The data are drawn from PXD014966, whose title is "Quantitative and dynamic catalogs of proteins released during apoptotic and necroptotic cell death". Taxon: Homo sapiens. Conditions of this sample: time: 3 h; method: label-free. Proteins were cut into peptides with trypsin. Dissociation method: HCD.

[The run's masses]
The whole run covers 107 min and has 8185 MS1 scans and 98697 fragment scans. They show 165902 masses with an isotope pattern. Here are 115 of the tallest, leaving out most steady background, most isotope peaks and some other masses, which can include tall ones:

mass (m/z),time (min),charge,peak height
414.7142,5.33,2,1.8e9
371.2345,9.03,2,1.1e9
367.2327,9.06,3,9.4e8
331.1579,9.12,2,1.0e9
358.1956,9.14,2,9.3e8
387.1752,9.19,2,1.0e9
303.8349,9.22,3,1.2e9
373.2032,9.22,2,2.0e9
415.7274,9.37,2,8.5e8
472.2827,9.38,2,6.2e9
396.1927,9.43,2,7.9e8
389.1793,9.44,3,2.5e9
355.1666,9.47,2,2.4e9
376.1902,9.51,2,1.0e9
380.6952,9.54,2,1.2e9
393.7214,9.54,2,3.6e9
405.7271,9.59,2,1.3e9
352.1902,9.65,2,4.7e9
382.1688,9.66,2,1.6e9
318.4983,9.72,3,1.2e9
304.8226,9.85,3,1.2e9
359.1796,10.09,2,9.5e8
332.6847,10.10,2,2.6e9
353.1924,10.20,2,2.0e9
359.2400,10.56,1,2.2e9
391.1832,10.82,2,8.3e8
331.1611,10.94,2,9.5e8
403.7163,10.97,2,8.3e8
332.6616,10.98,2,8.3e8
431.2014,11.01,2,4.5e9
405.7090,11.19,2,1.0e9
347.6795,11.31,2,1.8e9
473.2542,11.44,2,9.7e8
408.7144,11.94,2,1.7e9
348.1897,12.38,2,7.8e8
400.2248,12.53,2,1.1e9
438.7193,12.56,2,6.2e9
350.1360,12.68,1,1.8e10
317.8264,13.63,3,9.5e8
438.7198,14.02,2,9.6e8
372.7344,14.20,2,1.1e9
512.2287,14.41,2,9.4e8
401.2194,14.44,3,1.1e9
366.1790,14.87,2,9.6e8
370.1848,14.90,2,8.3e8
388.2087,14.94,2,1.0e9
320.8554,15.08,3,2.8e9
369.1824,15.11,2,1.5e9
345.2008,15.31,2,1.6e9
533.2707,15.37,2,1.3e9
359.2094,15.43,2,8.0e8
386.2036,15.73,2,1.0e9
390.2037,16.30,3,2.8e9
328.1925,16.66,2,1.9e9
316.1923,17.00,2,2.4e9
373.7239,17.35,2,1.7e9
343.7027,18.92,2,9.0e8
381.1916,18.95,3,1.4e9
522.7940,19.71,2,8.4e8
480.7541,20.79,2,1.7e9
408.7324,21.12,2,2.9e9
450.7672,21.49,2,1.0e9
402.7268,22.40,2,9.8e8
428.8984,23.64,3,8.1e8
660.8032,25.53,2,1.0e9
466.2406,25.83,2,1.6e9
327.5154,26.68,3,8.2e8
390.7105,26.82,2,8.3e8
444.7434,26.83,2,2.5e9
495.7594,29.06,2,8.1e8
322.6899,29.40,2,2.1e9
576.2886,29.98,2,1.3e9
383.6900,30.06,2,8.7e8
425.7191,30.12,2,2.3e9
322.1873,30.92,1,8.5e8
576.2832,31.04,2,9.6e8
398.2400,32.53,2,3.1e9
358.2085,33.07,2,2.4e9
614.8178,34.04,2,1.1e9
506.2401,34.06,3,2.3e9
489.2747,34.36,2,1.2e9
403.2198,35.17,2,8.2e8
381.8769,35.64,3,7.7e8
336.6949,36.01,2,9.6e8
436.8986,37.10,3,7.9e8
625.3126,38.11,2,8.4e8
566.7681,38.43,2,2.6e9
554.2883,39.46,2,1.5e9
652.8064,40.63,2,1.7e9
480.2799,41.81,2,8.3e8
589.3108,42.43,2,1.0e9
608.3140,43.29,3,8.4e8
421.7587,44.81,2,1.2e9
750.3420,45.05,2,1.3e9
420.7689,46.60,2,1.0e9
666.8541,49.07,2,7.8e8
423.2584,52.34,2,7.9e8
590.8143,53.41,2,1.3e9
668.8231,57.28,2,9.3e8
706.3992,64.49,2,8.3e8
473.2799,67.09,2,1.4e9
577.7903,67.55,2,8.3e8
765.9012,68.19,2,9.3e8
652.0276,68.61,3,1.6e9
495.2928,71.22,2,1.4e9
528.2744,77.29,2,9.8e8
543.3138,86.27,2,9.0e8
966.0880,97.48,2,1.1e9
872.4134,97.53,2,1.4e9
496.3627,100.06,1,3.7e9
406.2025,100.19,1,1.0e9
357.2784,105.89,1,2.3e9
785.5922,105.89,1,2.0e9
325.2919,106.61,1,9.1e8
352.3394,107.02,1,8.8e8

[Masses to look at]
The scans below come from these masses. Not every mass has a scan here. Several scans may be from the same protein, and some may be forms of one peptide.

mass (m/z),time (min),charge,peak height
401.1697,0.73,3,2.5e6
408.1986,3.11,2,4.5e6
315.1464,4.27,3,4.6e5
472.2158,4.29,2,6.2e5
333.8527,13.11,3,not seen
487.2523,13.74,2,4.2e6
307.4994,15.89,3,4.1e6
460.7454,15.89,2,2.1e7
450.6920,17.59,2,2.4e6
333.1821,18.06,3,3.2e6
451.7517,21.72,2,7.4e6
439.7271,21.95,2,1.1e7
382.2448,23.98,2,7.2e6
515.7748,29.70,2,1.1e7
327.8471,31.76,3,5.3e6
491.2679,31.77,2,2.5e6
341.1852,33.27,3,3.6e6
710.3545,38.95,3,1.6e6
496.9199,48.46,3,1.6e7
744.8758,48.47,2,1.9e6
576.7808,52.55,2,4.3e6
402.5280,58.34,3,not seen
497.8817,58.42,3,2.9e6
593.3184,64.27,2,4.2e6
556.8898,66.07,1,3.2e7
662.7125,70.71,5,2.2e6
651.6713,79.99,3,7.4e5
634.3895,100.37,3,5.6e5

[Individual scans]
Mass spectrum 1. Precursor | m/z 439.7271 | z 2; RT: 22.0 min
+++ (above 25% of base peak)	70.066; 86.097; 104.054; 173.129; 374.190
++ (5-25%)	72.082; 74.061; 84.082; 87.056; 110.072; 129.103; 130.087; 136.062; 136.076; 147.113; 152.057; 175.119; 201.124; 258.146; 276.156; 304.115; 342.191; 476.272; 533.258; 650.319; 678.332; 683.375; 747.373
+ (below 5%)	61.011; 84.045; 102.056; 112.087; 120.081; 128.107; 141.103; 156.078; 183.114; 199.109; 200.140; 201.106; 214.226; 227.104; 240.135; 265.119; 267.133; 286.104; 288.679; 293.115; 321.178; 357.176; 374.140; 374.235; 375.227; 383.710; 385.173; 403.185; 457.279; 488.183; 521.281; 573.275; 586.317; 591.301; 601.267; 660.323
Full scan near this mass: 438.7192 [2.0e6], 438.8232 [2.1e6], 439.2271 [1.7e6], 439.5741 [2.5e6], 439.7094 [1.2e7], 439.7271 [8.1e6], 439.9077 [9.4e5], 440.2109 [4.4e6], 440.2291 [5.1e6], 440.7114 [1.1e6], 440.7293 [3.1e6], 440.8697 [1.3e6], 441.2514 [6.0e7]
Fragment assignments: immonium V 72.082, immonium T 74.061, immonium E-H2O 84.045, immonium K-NH3 84.082, immonium L/I 86.097, immonium E 102.056, y1-H2O+ 129.103, y1-NH3+ 130.087, y1+ 147.113, a2+ 173.129, b2-H2O+ 183.114, b2+ 201.124, y2-H2O+ 258.146, y2+ 276.156, int. SDT-H2O 286.104, int. SDT 304.115, y3+ 375.227, b4-H2O+ 385.173, b4+ 403.185, y4+ 476.272, y5+ 591.301, y6-H2O+ 660.323, y6+ 678.332
Leading candidate: SLSDTVEK
Assignment confidence: very strong
Protein: Dynactin subunit 1 (DCTN1, Q14203)

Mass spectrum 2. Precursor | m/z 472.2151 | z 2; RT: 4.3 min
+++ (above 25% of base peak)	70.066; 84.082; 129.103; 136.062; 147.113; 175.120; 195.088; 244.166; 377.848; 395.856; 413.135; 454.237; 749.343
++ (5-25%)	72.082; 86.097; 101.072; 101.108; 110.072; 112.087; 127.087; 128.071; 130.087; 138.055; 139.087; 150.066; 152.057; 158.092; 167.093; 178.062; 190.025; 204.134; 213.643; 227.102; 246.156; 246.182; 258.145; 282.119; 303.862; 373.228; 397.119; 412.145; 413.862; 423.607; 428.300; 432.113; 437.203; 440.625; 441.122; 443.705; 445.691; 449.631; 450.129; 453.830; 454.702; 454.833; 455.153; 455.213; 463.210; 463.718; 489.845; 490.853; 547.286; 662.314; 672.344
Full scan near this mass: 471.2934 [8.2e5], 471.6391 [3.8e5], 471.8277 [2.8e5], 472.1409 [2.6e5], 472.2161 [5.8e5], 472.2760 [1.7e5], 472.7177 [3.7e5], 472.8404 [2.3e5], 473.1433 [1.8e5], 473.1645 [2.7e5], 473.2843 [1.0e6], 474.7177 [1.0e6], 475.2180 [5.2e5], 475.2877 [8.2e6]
Fragment assignments: immonium H 110.072, immonium R-NH3 112.087, y1-NH3+ 158.092, a2+ 167.093, y1+ 175.120, b2+ 195.088, y2+ 246.156, b3+ 282.119, y8++ 443.705, p-H2O++ 463.210, y5+ 547.286, y6+ 662.314, y7+ 749.343
Leading candidate: GHSDTEAAR
Assignment confidence: very strong
Protein: E3 SUMO-protein ligase ZNF451 (ZNF451, Q9Y4E5)

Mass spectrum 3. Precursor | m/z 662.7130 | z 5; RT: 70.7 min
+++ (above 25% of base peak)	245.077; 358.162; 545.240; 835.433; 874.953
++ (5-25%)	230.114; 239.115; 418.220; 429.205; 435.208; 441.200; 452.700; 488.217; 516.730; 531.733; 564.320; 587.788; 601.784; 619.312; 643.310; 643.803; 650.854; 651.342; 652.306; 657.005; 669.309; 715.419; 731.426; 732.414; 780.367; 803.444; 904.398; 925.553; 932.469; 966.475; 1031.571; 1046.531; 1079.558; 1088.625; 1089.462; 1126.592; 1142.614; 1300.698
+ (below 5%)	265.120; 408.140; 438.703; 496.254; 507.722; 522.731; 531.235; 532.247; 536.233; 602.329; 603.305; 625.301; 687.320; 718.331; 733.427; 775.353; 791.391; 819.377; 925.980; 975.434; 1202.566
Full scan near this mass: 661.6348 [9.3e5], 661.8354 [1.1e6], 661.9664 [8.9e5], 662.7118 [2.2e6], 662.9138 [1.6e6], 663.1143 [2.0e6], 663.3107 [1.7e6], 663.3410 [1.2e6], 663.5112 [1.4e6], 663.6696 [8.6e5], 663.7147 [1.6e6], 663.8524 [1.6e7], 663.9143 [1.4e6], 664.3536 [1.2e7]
Fragment assignments: -
Leading candidate: unassigned

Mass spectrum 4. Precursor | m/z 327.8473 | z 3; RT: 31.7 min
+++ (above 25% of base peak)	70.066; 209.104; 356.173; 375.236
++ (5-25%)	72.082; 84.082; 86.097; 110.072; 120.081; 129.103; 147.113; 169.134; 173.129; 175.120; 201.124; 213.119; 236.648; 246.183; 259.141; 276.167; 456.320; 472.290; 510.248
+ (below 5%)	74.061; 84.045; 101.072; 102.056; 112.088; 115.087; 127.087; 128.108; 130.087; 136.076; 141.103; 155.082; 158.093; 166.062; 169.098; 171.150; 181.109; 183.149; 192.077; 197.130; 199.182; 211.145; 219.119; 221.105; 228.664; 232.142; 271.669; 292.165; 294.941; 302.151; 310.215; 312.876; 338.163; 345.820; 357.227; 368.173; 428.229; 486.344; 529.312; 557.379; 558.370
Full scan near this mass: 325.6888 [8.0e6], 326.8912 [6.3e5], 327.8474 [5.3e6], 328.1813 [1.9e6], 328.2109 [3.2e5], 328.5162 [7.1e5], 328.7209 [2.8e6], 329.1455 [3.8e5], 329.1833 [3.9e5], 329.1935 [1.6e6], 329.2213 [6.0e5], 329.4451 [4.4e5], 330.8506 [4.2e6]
Fragment assignments: immonium P 70.066, immonium V 72.082, immonium T 74.061, immonium H 110.072, immonium R-NH3 112.088, immonium F 120.081, int. PG-CO 127.087, int. PG 155.082, y1-NH3+ 158.093, int. PV-CO 169.134, int. VT-CO 173.129, y1+ 175.120, a2+ 181.109, int. PV 197.130, int. VT 201.124, b2+ 209.104, y4++ 236.648, y2-NH3+ 259.141, y2+ 276.167, int. FPG 302.151, b3-H2O+ 338.163, b3+ 356.173, y3-H2O+ 357.227, y3+ 375.236, y4+ 472.290, b5+ 510.248, y5+ 529.312
Leading candidate: AHFPGPVTR
Assignment confidence: very strong
Protein: Immunity-related GTPase family Q protein (IRGQ, Q8WZA9)

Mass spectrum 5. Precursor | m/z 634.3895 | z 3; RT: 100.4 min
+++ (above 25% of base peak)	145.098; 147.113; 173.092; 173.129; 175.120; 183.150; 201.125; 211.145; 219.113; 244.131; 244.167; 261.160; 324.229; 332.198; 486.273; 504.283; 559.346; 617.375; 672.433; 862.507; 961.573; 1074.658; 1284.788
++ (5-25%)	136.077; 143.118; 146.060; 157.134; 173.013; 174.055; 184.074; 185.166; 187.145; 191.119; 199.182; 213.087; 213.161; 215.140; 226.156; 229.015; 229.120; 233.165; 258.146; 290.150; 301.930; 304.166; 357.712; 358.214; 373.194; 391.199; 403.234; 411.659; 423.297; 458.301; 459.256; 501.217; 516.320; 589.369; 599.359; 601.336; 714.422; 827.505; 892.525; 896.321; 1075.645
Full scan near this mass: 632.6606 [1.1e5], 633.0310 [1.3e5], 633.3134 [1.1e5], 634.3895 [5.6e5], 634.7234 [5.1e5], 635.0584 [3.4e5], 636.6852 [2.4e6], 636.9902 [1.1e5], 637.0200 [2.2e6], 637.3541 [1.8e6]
Fragment assignments: a2+ 145.098, y1+ 147.113, b2+ 173.092, int. IP-CO 183.150, int. LV-CO 185.166, int. IT-CO 187.145, int. AF-CO 191.119, int. IP 211.145, int. LV 213.161, int. IT 215.140, int. AF 219.113, y2-H2O+ 226.156, int. FL-CO 233.165, b3+ 244.131, y2+ 244.167, int. FL 261.160, int. VW[Trp->Kynurenin] 290.150, int. W[Trp->Kynurenin]I 304.166, int. LIP 324.229, int. AFL 332.198, b4+ 391.199, int. LVW[Trp->Kynurenin] 403.234, int. PLLV 423.297, y4+ 458.301, b5-H2O+ 486.273, b5+ 504.283, int. LLVW[Trp->Kynurenin] 516.320, y5+ 559.346, a6+ 589.369, b6-H2O+ 599.359, b6+ 617.375, y6+ 672.433, b7+ 714.422, b8+ 827.505, y7+ 862.507, y8+ 961.573, y9+ 1074.658, y11+ 1284.788
Leading candidate: TAAFLIPLLVW[Trp->Kynurenin]ITTLPK
Assignment confidence: strong
Protein: Probable ATP-dependent RNA helicase DDX23 (DDX23, Q9BUQ8)

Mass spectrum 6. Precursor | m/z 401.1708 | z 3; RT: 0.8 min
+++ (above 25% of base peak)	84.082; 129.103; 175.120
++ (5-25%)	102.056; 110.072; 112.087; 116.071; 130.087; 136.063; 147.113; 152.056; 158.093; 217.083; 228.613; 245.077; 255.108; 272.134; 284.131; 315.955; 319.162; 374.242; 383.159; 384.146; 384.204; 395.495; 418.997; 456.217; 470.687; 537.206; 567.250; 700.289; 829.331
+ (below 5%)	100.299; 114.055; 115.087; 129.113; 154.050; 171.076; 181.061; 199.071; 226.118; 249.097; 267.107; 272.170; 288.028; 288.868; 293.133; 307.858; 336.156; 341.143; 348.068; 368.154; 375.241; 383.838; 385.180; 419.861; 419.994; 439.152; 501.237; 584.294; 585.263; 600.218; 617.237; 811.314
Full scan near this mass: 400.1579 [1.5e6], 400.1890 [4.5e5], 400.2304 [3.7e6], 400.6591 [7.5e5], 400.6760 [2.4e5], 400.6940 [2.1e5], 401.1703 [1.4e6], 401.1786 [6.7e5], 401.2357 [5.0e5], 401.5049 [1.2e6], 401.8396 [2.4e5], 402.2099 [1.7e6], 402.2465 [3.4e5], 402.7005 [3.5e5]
Fragment assignments: immonium K-NH3 84.082, immonium E 102.056, immonium H 110.072, b2-NH3++ 114.055, y1-H2O+ 129.103, y1-NH3+ 130.087, y1+ 147.113, b2-H2O+ 226.118, y4++ 228.613, y5-H2O++ 284.131, y5++ 293.133, y3+ 319.162, p-NH3+++ 395.495, y4+ 456.217, b8++ 470.687, y9++ 537.206, y5-H2O+ 567.250, y5+ 585.263, b5-NH3+ 600.218, b5+ 617.237, y6+ 700.289, y7-H2O+ 811.314, y7+ 829.331
Leading candidate: KDEEDEHGDK
Assignment confidence: very strong
Protein: Probable ATP-dependent RNA helicase DDX23 (DDX23, Q9BUQ8)

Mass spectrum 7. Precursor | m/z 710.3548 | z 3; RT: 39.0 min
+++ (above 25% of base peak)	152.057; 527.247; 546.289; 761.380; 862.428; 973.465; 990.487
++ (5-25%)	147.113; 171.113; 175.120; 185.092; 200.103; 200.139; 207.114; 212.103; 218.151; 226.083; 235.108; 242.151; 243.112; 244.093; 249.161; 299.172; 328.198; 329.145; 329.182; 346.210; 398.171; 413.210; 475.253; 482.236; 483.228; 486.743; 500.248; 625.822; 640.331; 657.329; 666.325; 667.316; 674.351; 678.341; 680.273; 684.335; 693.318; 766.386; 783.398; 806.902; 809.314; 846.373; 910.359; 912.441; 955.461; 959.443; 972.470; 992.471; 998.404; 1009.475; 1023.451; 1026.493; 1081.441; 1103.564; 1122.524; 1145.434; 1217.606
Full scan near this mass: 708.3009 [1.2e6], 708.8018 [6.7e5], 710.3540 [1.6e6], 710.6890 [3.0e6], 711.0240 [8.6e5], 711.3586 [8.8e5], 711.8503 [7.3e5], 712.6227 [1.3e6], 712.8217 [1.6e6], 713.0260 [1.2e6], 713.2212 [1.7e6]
Fragment assignments: y1+ 147.113, b2+ 171.113, int. SP 185.092, int. AQ 200.103, y2-H2O+ 200.139, y2+ 218.151, int. EN-H2O 226.083, int. IQ 242.151, int. EN 244.093, b3+ 299.172, y3-H2O+ 328.198, int. QAE 329.145, y3-NH3+ 329.182, y3+ 346.210, b4+ 413.210, y4+ 475.253, b5-H2O+ 482.236, b5-NH3+ 483.228, y9-H2O++ 486.743, b5+ 500.248, int. PSVEN 527.247, y5+ 546.289, int. PSVENI 640.331, y6-NH3+ 657.329, b7-H2O+ 666.325, b7-NH3+ 667.316, y6+ 674.351, b7+ 684.335, y7+ 761.380, b8+ 783.398, y15-NH3++ 806.902, y8+ 862.428, b9+ 912.441, y9-H2O+ 972.470, y9-NH3+ 973.465, y9+ 990.487, b10-NH3+ 1009.475, b10+ 1026.493, y10+ 1103.564, y11+ 1217.606
Leading candidate: VAQNSPSVENIQTSQAEQAK
Assignment confidence: very strong
Protein: PHD finger protein 3 (PHF3, Q92576)

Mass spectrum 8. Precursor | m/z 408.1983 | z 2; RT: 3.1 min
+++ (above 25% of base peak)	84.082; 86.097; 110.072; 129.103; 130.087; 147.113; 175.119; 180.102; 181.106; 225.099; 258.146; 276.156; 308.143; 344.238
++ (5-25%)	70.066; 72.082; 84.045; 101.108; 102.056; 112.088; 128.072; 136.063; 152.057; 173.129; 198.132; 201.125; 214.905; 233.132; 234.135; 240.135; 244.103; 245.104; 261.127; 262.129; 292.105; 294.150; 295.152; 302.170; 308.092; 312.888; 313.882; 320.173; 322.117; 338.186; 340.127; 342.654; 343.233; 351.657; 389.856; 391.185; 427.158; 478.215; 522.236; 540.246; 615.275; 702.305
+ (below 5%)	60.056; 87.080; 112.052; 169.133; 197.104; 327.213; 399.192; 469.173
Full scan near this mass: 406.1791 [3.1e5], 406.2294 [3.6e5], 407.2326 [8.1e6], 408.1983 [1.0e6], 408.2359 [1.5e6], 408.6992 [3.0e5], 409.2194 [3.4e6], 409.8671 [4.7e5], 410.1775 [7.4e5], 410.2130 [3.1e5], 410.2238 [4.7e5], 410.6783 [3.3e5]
Fragment assignments: immonium E-H2O 84.045, immonium K-NH3 84.082, immonium L/I 86.097, immonium K 101.108, immonium E 102.056, immonium H 110.072, y1-H2O+ 129.103, y1-NH3+ 130.087, y1+ 147.113, a2+ 173.129, int. SH-CO 197.104, b2+ 201.125, int. SH 225.099, y2-H2O+ 258.146, y2+ 276.156, y5++ 308.143, b3-H2O+ 320.173, int. HSD-H2O 322.117, b3+ 338.186, int. HSD 340.127, y6-H2O++ 342.654, y6++ 351.657, y3+ 391.185, p-H2O++ 399.192, int. SHSD 427.158, int. HSDE 469.173, y4+ 478.215, b5-H2O+ 522.236, b5+ 540.246, y5+ 615.275, y6+ 702.305
Leading candidate: LSHSDEK
Assignment confidence: very strong
Protein: Myc-associated zinc finger protein (MAZ, P56270) (or a close relative)

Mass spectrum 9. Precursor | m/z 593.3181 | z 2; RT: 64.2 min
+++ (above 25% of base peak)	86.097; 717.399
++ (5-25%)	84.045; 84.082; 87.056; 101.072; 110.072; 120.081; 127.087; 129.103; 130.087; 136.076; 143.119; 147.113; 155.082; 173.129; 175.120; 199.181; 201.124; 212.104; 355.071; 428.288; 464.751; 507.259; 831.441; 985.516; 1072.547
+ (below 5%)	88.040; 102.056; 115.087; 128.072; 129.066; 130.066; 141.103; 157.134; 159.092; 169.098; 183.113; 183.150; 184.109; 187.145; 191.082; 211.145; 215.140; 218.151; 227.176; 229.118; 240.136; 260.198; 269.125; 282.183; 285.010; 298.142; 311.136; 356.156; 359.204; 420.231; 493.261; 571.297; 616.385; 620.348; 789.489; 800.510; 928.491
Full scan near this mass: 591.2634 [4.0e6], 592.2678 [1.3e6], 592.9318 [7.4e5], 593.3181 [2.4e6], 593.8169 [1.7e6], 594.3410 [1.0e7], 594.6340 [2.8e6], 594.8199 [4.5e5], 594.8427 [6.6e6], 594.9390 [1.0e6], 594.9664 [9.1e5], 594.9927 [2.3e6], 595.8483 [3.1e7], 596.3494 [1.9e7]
Fragment assignments: immonium K-NH3 84.082, immonium L/I 86.097, immonium N 87.056, int. GP-CO 127.087, y1-H2O+ 129.103, y1-NH3+ 130.087, y1+ 147.113, int. GP 155.082, a2+ 173.129, b2-H2O+ 183.113, int. PL-CO 183.150, int. PN-CO 184.109, b2+ 201.124, int. PL 211.145, int. PN 212.104, b3-H2O+ 240.136, y2+ 260.198, int. GPN 269.125, int. SGPN 356.156, y6++ 359.204, y3+ 420.231, y8++ 464.751, y9++ 493.261, y4+ 507.259, y5+ 620.348, y6+ 717.399, y7+ 831.441, y8+ 928.491, y9+ 985.516, y10+ 1072.547
Leading candidate: ISGPNPLSC[Carbamidomethyl]LK
Assignment confidence: very strong
Protein: rRNA-processing protein UTP23 homolog (UTP23, Q9BRU9)

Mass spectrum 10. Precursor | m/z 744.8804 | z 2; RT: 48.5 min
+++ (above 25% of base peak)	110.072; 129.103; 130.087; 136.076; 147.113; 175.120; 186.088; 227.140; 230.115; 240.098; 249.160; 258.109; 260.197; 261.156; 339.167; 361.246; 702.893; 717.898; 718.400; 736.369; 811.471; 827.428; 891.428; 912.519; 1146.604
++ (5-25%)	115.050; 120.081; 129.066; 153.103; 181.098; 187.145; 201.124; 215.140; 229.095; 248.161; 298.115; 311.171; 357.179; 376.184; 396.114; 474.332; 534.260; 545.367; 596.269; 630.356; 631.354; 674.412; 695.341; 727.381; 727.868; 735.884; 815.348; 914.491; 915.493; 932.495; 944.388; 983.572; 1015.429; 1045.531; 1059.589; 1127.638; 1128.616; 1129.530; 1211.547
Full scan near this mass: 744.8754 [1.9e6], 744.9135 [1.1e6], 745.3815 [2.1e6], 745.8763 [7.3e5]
Fragment assignments: immonium H 110.072, b2+ 115.050, immonium F 120.081, y1-H2O+ 129.103, y1-NH3+ 130.087, y1+ 147.113, b3+ 229.095, y2+ 260.197, y3+ 361.246, y4+ 474.332, y5+ 545.367, y6+ 674.412, p-H2O++ 735.884, p-NH3++ 736.369, y7+ 811.471, b8+ 815.348, y8+ 912.519, b9+ 944.388, b10+ 1015.429, y9+ 1059.589, y10-H2O+ 1128.616, b12-H2O+ 1211.547
Leading candidate: GGNNSFTHEALTLK
Assignment confidence: strong
Protein: Signal recognition particle receptor subunit alpha (SRPRA, P08240)

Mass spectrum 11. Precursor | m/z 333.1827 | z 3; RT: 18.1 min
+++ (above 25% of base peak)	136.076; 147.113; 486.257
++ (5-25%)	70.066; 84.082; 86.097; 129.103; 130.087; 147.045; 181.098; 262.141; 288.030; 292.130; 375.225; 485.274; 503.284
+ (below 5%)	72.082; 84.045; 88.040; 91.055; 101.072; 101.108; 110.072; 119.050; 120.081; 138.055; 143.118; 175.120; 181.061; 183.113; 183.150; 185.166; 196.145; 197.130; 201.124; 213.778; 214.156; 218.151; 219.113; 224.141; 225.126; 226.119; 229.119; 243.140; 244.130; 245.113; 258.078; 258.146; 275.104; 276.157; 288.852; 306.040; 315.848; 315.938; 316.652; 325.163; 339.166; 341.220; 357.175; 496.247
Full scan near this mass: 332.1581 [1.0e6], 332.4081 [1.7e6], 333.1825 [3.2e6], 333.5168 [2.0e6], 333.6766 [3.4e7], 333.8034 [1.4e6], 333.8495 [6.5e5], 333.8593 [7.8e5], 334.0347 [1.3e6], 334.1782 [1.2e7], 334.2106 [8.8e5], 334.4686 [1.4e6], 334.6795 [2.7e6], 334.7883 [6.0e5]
Fragment assignments: immonium P 70.066, immonium V 72.082, immonium E-H2O 84.045, immonium K-NH3 84.082, immonium Q 101.072, immonium K 101.108, y1-H2O+ 129.103, y1-NH3+ 130.087, y1+ 147.113, b2+ 197.130, y4-H2O++ 243.140, y2-H2O+ 258.146, y2+ 276.157, y3+ 375.225, y4-H2O+ 485.274, y4-NH3+ 486.257, y4+ 503.284
Leading candidate: VPAPEQVEK at M+1
Assignment confidence: weak
Also possible: PLTHSLSDK, very weak

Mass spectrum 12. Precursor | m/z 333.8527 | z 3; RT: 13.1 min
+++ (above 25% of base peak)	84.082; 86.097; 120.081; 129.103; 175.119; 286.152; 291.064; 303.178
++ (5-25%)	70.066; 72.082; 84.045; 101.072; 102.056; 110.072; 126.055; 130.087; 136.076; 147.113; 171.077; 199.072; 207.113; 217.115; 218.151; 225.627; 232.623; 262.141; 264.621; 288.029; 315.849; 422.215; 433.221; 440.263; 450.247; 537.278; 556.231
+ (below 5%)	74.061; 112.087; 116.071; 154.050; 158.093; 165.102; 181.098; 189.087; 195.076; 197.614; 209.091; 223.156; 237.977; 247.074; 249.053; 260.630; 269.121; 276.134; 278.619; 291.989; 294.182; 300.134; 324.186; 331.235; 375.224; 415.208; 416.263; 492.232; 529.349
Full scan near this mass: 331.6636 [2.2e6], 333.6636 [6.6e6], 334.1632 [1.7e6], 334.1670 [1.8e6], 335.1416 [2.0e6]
Fragment assignments: y1++ 74.061, immonium K-NH3 84.082, immonium L/I 86.097, immonium H 110.072, immonium R-NH3 112.087, y1-H2O+ 129.103, y1-NH3+ 130.087, y1+ 147.113, y2+ 218.151, b4++ 278.619, y3+ 331.235, b4-CH4SO+ 492.232, b4+ 556.231
Leading candidate: M[Oxidation]RDHLIAK
Assignment confidence: strong
Protein: Signal recognition particle receptor subunit alpha (SRPRA, P08240)

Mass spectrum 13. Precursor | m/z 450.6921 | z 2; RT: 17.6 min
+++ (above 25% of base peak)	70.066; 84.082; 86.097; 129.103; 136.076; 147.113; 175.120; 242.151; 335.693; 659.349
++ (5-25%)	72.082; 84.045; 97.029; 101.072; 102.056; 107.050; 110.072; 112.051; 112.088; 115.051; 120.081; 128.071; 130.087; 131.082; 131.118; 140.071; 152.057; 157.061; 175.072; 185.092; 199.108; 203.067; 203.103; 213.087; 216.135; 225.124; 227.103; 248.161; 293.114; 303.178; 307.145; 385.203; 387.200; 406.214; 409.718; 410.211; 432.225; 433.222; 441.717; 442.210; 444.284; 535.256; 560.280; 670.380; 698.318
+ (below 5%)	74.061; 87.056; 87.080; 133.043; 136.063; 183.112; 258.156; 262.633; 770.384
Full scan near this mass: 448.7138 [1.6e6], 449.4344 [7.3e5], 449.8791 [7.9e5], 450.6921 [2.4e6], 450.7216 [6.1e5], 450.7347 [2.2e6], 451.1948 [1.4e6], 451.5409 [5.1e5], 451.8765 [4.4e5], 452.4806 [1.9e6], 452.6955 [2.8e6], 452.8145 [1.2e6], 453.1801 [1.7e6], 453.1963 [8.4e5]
Fragment assignments: immonium V 72.082, immonium E-H2O 84.045, immonium K-NH3 84.082, immonium E 102.056, y1-H2O+ 129.103, y1-NH3+ 130.087, immonium C(cam) 133.043, immonium Y 136.076, y1+ 147.113, a2+ 175.072, b2+ 203.067, y2+ 307.145, y3+ 406.214, y4+ 535.256, y5+ 698.318
Leading candidate: SDYEVC[Carbamidomethyl]K
Assignment confidence: strong
Protein: mRNA turnover protein 4 homolog (MRTO4, Q9UKD2)

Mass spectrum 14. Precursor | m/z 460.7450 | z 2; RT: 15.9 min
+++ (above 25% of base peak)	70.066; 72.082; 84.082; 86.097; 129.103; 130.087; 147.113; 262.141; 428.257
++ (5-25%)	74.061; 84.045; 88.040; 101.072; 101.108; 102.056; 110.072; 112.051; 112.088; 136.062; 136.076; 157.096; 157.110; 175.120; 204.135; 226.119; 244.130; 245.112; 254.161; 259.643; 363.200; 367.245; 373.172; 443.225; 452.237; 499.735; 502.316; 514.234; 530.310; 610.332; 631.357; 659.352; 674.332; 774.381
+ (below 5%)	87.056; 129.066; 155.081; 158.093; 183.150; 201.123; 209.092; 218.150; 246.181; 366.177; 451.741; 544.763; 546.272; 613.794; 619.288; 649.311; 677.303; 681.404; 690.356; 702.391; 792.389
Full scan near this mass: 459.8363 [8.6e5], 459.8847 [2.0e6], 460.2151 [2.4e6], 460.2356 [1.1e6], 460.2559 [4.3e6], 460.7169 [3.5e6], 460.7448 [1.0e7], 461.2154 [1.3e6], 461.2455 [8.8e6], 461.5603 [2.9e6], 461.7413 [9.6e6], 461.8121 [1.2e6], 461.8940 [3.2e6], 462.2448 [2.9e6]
Fragment assignments: immonium P 70.066, immonium E-H2O 84.045, immonium K-NH3 84.082, immonium L/I 86.097, immonium D 88.040, immonium K 101.108, immonium E 102.056, immonium R-NH3 112.088, y1-H2O+ 129.103, y1-NH3+ 130.087, immonium Y 136.076, y1+ 147.113, y2-H2O+ 244.130, y2-NH3+ 245.112, b2+ 254.161, y2+ 262.141, b3+ 367.245, y3-H2O+ 373.172, p-H2O++ 451.741, p-NH3++ 452.237, a4+ 502.316, b4+ 530.310, a5+ 631.357, b5+ 659.352, b6+ 774.381
Leading candidate: RPIYEDK
Assignment confidence: very strong
Protein: Eukaryotic translation initiation factor 5B (EIF5B, O60841)

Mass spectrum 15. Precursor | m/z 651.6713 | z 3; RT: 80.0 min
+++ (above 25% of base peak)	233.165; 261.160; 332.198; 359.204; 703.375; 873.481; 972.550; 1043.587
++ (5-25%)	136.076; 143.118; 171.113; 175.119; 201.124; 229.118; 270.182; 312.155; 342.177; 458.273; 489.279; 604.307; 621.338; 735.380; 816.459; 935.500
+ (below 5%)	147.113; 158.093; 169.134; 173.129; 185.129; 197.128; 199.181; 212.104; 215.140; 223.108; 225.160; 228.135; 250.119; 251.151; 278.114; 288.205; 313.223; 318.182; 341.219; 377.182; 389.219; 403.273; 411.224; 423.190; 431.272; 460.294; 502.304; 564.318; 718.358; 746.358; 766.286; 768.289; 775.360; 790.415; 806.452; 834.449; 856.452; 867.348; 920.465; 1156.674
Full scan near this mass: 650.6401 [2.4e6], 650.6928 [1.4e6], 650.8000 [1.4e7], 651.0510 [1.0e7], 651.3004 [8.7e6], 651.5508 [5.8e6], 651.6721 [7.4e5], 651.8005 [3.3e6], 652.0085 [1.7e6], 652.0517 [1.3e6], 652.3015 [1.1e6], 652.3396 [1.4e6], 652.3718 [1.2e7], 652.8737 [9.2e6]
Fragment assignments: y1-NH3+ 158.093, y1+ 175.119, a2+ 201.124, b2+ 229.118, y2+ 288.205, b5-H2O++ 312.155, y4+ 564.318, y10++ 621.338, y6+ 806.452, y15++ 920.465
Leading candidate: IDFQHAHGLQELEFIR
Assignment confidence: strong
Protein: E3 SUMO-protein ligase ZNF451 (ZNF451, Q9Y4E5)
Probable co-eluting peptide: FLAVGLVDNTVR, 2+, precursor 652.37. Ions: b2+ 261.160, b3+ 332.198, y4+ 489.279, y5+ 604.307, y6+ 703.375, y7+ 816.459, y8+ 873.481, y9+ 972.550, y10+ 1043.587, y11+ 1156.674

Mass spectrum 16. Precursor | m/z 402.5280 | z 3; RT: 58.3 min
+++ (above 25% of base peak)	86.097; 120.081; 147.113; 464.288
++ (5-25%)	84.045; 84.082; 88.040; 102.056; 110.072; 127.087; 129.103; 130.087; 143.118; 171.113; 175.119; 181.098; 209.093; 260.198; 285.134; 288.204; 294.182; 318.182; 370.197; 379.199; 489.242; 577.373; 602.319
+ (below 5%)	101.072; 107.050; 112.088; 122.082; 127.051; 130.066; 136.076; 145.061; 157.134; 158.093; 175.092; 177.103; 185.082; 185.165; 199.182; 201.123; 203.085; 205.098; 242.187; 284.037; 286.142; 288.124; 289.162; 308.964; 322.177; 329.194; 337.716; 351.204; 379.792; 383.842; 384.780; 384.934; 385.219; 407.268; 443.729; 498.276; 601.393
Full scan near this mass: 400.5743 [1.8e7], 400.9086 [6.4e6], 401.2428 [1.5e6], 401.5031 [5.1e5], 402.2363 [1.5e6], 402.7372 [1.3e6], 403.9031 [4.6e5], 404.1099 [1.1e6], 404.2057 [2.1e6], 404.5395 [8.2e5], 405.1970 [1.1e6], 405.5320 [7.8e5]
Fragment assignments: immonium E-H2O 84.045, immonium L/I 86.097, a1+ 88.040, immonium E 102.056, immonium H 110.072, immonium R-NH3 112.088, immonium F 120.081, a2+ 145.061, y1-NH3+ 158.093, y1+ 175.119, y2+ 289.162, y6++ 370.197, y7++ 443.729, y4+ 489.242
Leading candidate: DGFFHIAENR
Assignment confidence: very strong
Protein: Guanine nucleotide exchange factor VAV3 (VAV3, Q9UKW4)

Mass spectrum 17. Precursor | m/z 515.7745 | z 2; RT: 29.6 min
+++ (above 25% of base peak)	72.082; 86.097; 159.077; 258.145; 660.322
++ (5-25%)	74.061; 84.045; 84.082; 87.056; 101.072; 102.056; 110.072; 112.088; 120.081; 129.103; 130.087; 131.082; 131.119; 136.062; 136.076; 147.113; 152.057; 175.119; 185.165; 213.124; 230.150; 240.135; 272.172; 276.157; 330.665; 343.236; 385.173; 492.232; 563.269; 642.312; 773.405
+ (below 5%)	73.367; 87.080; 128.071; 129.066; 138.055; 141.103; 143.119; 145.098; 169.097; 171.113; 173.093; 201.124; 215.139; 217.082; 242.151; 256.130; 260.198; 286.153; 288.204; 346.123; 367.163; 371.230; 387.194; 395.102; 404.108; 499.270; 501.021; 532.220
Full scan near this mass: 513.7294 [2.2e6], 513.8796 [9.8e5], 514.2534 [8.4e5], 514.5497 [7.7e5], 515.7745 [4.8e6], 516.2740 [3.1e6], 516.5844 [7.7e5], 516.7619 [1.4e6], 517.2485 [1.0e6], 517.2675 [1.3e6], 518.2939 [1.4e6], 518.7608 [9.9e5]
Fragment assignments: immonium V 72.082, a1+ 74.061, immonium E-H2O 84.045, immonium K-NH3 84.082, immonium L/I 86.097, immonium E 102.056, y1-H2O+ 129.103, y1-NH3+ 130.087, a2+ 131.082, int. PA-CO 141.103, y1+ 147.113, b2+ 159.077, int. PA 169.097, int. SE 217.082, a3+ 230.150, b3-H2O+ 240.135, int. PAS 256.130, b3+ 258.145, y2+ 276.157, y6++ 330.665, a4+ 343.236, int. SEE 346.123, b4+ 371.230, int. PASE 385.173, y4+ 492.232, y5+ 563.269, y6-H2O+ 642.312, y6+ 660.322, y7+ 773.405
Leading candidate: TGVIPASEEK
Assignment confidence: very strong
Protein: Eukaryotic translation initiation factor 5B (EIF5B, O60841)

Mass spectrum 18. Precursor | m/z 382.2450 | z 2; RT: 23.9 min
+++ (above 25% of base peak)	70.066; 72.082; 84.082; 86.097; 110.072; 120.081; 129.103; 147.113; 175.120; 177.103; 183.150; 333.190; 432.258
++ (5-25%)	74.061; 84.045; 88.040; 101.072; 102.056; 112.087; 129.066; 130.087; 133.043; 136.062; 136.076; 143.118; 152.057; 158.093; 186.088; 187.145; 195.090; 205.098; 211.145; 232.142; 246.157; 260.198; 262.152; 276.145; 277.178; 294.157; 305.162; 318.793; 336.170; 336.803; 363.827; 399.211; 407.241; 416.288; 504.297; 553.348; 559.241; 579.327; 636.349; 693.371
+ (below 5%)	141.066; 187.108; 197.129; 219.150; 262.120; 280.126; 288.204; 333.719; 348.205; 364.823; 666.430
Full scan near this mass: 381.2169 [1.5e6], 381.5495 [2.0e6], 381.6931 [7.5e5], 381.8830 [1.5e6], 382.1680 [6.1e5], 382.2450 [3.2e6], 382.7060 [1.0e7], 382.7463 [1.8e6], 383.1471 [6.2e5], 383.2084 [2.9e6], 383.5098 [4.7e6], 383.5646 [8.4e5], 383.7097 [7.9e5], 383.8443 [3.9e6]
Fragment assignments: immonium P 70.066, immonium V 72.082, immonium K-NH3 84.082, immonium L/I 86.097, immonium H 110.072, y1-H2O+ 129.103, y1-NH3+ 130.087, y1+ 147.113, a2+ 183.150, b2+ 211.145, y2+ 260.198, y5++ 277.178, int. HGV 294.157, y6++ 333.719, b3+ 348.205, int. LHGV 407.241, y4+ 416.288, b5+ 504.297, y5+ 553.348, y6+ 666.430
Leading candidate: PLHGVLK
Assignment confidence: weak

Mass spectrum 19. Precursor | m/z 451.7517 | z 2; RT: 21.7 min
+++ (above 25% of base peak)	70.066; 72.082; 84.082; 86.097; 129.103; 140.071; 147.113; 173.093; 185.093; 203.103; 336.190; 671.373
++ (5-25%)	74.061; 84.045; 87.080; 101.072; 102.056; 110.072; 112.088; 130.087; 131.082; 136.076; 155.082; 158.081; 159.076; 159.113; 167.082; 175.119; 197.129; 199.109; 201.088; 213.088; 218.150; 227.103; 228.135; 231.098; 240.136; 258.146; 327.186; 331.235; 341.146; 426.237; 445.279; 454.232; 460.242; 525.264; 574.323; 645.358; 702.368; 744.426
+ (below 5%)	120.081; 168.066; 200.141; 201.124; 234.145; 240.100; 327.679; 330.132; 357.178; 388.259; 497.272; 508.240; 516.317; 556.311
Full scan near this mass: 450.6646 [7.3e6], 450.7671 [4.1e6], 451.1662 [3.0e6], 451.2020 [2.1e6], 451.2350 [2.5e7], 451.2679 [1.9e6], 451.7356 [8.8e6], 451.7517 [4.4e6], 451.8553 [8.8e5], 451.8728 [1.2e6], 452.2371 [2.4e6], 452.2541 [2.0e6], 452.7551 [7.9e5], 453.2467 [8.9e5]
Fragment assignments: immonium V 72.082, immonium E-H2O 84.045, immonium K-NH3 84.082, immonium L/I 86.097, immonium Q 101.072, immonium E 102.056, y1-H2O+ 129.103, y1-NH3+ 130.087, a2+ 131.082, y1+ 147.113, b2+ 159.076, b3-H2O+ 240.136, b3+ 258.146, y3+ 388.259, y4+ 516.317, y5+ 645.358, y6+ 744.426
Leading candidate: ASVEQLQK
Assignment confidence: very strong
Protein: Peptide-N(4)-(N-acetyl-beta-glucosaminyl)asparagine amidase (NGLY1, Q96IV0)

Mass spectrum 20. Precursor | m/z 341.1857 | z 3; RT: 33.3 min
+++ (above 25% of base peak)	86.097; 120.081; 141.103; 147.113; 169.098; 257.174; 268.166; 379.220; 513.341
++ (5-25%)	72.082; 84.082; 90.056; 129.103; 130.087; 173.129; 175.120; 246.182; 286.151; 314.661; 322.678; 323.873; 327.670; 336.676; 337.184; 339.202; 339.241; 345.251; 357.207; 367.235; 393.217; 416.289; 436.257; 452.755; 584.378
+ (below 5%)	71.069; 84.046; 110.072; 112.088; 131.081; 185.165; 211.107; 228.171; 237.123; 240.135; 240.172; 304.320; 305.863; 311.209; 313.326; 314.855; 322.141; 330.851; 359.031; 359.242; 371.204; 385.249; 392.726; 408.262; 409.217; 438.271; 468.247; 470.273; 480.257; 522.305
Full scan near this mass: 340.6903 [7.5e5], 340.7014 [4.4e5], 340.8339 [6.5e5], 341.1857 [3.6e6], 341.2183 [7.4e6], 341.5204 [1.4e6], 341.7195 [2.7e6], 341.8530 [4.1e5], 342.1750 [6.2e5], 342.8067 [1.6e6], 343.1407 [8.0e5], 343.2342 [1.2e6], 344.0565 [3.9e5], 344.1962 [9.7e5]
Fragment assignments: immonium E-H2O 84.046, immonium L/I 86.097, y1+ 90.056, immonium R-NH3 112.088, immonium F 120.081, y2+ 237.123, b4++ 286.151, b5-H2O++ 327.670, b5++ 336.676, b6++ 393.217
Leading candidate: RREETIFA
Assignment confidence: very strong
Protein: Probable ATP-dependent RNA helicase DDX23 (DDX23, Q9BUQ8)

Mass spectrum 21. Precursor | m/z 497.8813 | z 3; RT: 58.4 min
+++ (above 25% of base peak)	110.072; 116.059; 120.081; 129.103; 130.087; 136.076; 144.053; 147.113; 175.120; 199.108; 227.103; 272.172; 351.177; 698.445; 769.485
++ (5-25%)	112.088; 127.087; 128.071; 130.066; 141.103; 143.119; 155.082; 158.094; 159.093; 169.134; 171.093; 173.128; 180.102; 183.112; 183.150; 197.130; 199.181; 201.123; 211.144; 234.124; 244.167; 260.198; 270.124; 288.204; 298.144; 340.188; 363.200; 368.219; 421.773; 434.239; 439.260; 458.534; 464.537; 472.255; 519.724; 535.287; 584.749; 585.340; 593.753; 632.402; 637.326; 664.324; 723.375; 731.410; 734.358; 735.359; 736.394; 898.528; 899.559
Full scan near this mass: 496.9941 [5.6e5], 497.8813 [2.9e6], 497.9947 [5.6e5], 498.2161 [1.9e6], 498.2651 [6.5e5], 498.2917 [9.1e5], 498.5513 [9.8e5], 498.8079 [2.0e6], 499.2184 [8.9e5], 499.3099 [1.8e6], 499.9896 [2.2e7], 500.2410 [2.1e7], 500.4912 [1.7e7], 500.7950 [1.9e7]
Fragment assignments: -
Leading candidate: no confident match

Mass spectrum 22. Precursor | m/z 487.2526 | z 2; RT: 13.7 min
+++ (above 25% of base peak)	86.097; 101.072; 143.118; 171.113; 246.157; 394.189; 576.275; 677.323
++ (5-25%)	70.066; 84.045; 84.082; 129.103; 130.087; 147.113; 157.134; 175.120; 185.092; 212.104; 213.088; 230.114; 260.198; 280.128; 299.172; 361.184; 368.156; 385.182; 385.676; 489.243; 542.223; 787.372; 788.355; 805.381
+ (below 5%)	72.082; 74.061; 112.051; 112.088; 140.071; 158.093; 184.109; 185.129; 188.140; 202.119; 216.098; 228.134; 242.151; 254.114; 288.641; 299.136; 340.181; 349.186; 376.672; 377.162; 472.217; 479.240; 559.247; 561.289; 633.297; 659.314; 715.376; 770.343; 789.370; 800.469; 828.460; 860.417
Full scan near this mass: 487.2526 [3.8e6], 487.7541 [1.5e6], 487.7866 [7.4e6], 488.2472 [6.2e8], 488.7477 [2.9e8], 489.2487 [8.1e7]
Fragment assignments: immonium P 70.066, immonium T 74.061, immonium K-NH3 84.082, immonium L/I 86.097, y1-H2O+ 129.103, y1-NH3+ 130.087, y1+ 147.113, a2+ 157.134, b2+ 185.129, b3+ 299.172, y5+ 561.289, y7+ 789.370, y8+ 860.417
Leading candidate: IANNPTTDK
Assignment confidence: strong
Protein: Guanine nucleotide exchange factor VAV3 (VAV3, Q9UKW4)

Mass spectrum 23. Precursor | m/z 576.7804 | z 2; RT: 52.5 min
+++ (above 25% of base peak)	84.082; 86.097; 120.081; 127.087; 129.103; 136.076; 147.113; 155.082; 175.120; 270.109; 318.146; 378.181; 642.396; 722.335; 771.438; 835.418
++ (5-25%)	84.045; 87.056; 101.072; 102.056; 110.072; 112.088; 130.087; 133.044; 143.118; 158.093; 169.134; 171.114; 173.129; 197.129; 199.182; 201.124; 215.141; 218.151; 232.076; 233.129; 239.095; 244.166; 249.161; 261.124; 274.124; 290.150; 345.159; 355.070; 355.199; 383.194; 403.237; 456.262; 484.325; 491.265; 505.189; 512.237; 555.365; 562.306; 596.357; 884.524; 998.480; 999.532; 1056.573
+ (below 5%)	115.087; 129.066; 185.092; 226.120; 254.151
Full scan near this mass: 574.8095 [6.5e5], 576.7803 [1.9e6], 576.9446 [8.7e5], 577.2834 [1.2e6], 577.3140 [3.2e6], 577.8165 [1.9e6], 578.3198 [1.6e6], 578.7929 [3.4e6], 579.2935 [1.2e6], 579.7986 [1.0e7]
Fragment assignments: immonium K-NH3 84.082, immonium L/I 86.097, a2+ 127.087, y1-H2O+ 129.103, y1-NH3+ 130.087, immonium C(cam) 133.044, immonium Y 136.076, y1+ 147.113, b2+ 155.082, y2-NH3+ 201.124, y2+ 218.151, int. C[Carbamidomethyl]A 232.076, int. PY-CO 233.129, int. PY 261.124, int. IC[Carbamidomethyl] 274.124, a3+ 290.150, b3+ 318.146, int. IC[Carbamidomethyl]A 345.159, y3+ 378.181, y4+ 491.265, int. C[Carbamidomethyl]ALC[Carbamidomethyl] 505.189, y5+ 562.306, y6+ 722.335, y7+ 835.418, y8+ 998.480
Leading candidate: GPYIC[Carbamidomethyl]ALC[Carbamidomethyl]AK
Assignment confidence: very strong
Protein: Myc-associated zinc finger protein (MAZ, P56270)

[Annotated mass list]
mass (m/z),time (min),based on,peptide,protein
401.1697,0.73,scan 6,KDEEDEHGDK,DDX23
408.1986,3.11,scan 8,LSHSDEK,MAZ (or a close relative)
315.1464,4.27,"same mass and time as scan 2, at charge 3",GHSDTEAAR,ZNF451
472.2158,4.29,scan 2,GHSDTEAAR,ZNF451
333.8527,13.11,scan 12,M[Oxidation]RDHLIAK,SRPRA
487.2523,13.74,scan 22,IANNPTTDK,VAV3
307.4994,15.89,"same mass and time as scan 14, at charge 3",RPIYEDK,EIF5B
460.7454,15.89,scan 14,RPIYEDK,EIF5B
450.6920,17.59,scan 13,SDYEVC[Carbamidomethyl]K,MRTO4
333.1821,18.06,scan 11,VPAPEQVEK at M+1 (only a guess),-
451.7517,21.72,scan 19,ASVEQLQK,NGLY1
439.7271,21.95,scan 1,SLSDTVEK,DCTN1
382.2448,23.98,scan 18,PLHGVLK (uncertain),-
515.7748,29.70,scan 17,TGVIPASEEK,EIF5B
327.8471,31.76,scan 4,AHFPGPVTR,IRGQ
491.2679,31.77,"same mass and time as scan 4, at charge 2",AHFPGPVTR,IRGQ
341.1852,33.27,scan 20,RREETIFA,DDX23
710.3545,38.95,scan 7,VAQNSPSVENIQTSQAEQAK,PHF3
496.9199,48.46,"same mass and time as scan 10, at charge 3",GGNNSFTHEALTLK,SRPRA
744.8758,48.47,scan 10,GGNNSFTHEALTLK,SRPRA
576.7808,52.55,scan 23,GPYIC[Carbamidomethyl]ALC[Carbamidomethyl]AK,MAZ
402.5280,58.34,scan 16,DGFFHIAENR,VAV3
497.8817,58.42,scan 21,unlabelled,-
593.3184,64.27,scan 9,ISGPNPLSC[Carbamidomethyl]LK,UTP23
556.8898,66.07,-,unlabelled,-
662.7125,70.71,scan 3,unlabelled,-
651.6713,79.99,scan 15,IDFQHAHGLQELEFIR,ZNF451
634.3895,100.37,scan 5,TAAFLIPLLVW[Trp->Kynurenin]ITTLPK,DDX23

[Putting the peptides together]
- Scans 2 and 15: 2 peptides of E3 SUMO-protein ligase ZNF451 (ZNF451, Q9Y4E5). These scans cover residues 107-131 of its 1061 residues.
- Scans 5, 6 and 20: 3 peptides of Probable ATP-dependent RNA helicase DDX23 (DDX23, Q9BUQ8). These scans cover residues 126-135, 442-458 and 813-820 of its 820 residues.
- Scans 8 and 23: 2 peptides of Myc-associated zinc finger protein (MAZ, P56270). These scans cover residues 188-197 and 299-305 of its 477 residues. 1 of the peptides could also come from a close relative.
- Scans 10 and 12: 2 peptides of Signal recognition particle receptor subunit alpha (SRPRA, P08240). These scans cover residues 42-55 and 345-352 of its 638 residues.
- Scans 14 and 17: 2 peptides of Eukaryotic translation initiation factor 5B (EIF5B, O60841). These scans cover residues 289-298 and 443-449 of its 1220 residues.
- Scans 16 and 22: 2 peptides of Guanine nucleotide exchange factor VAV3 (VAV3, Q9UKW4). These scans cover residues 452-460 and 725-734 of its 847 residues.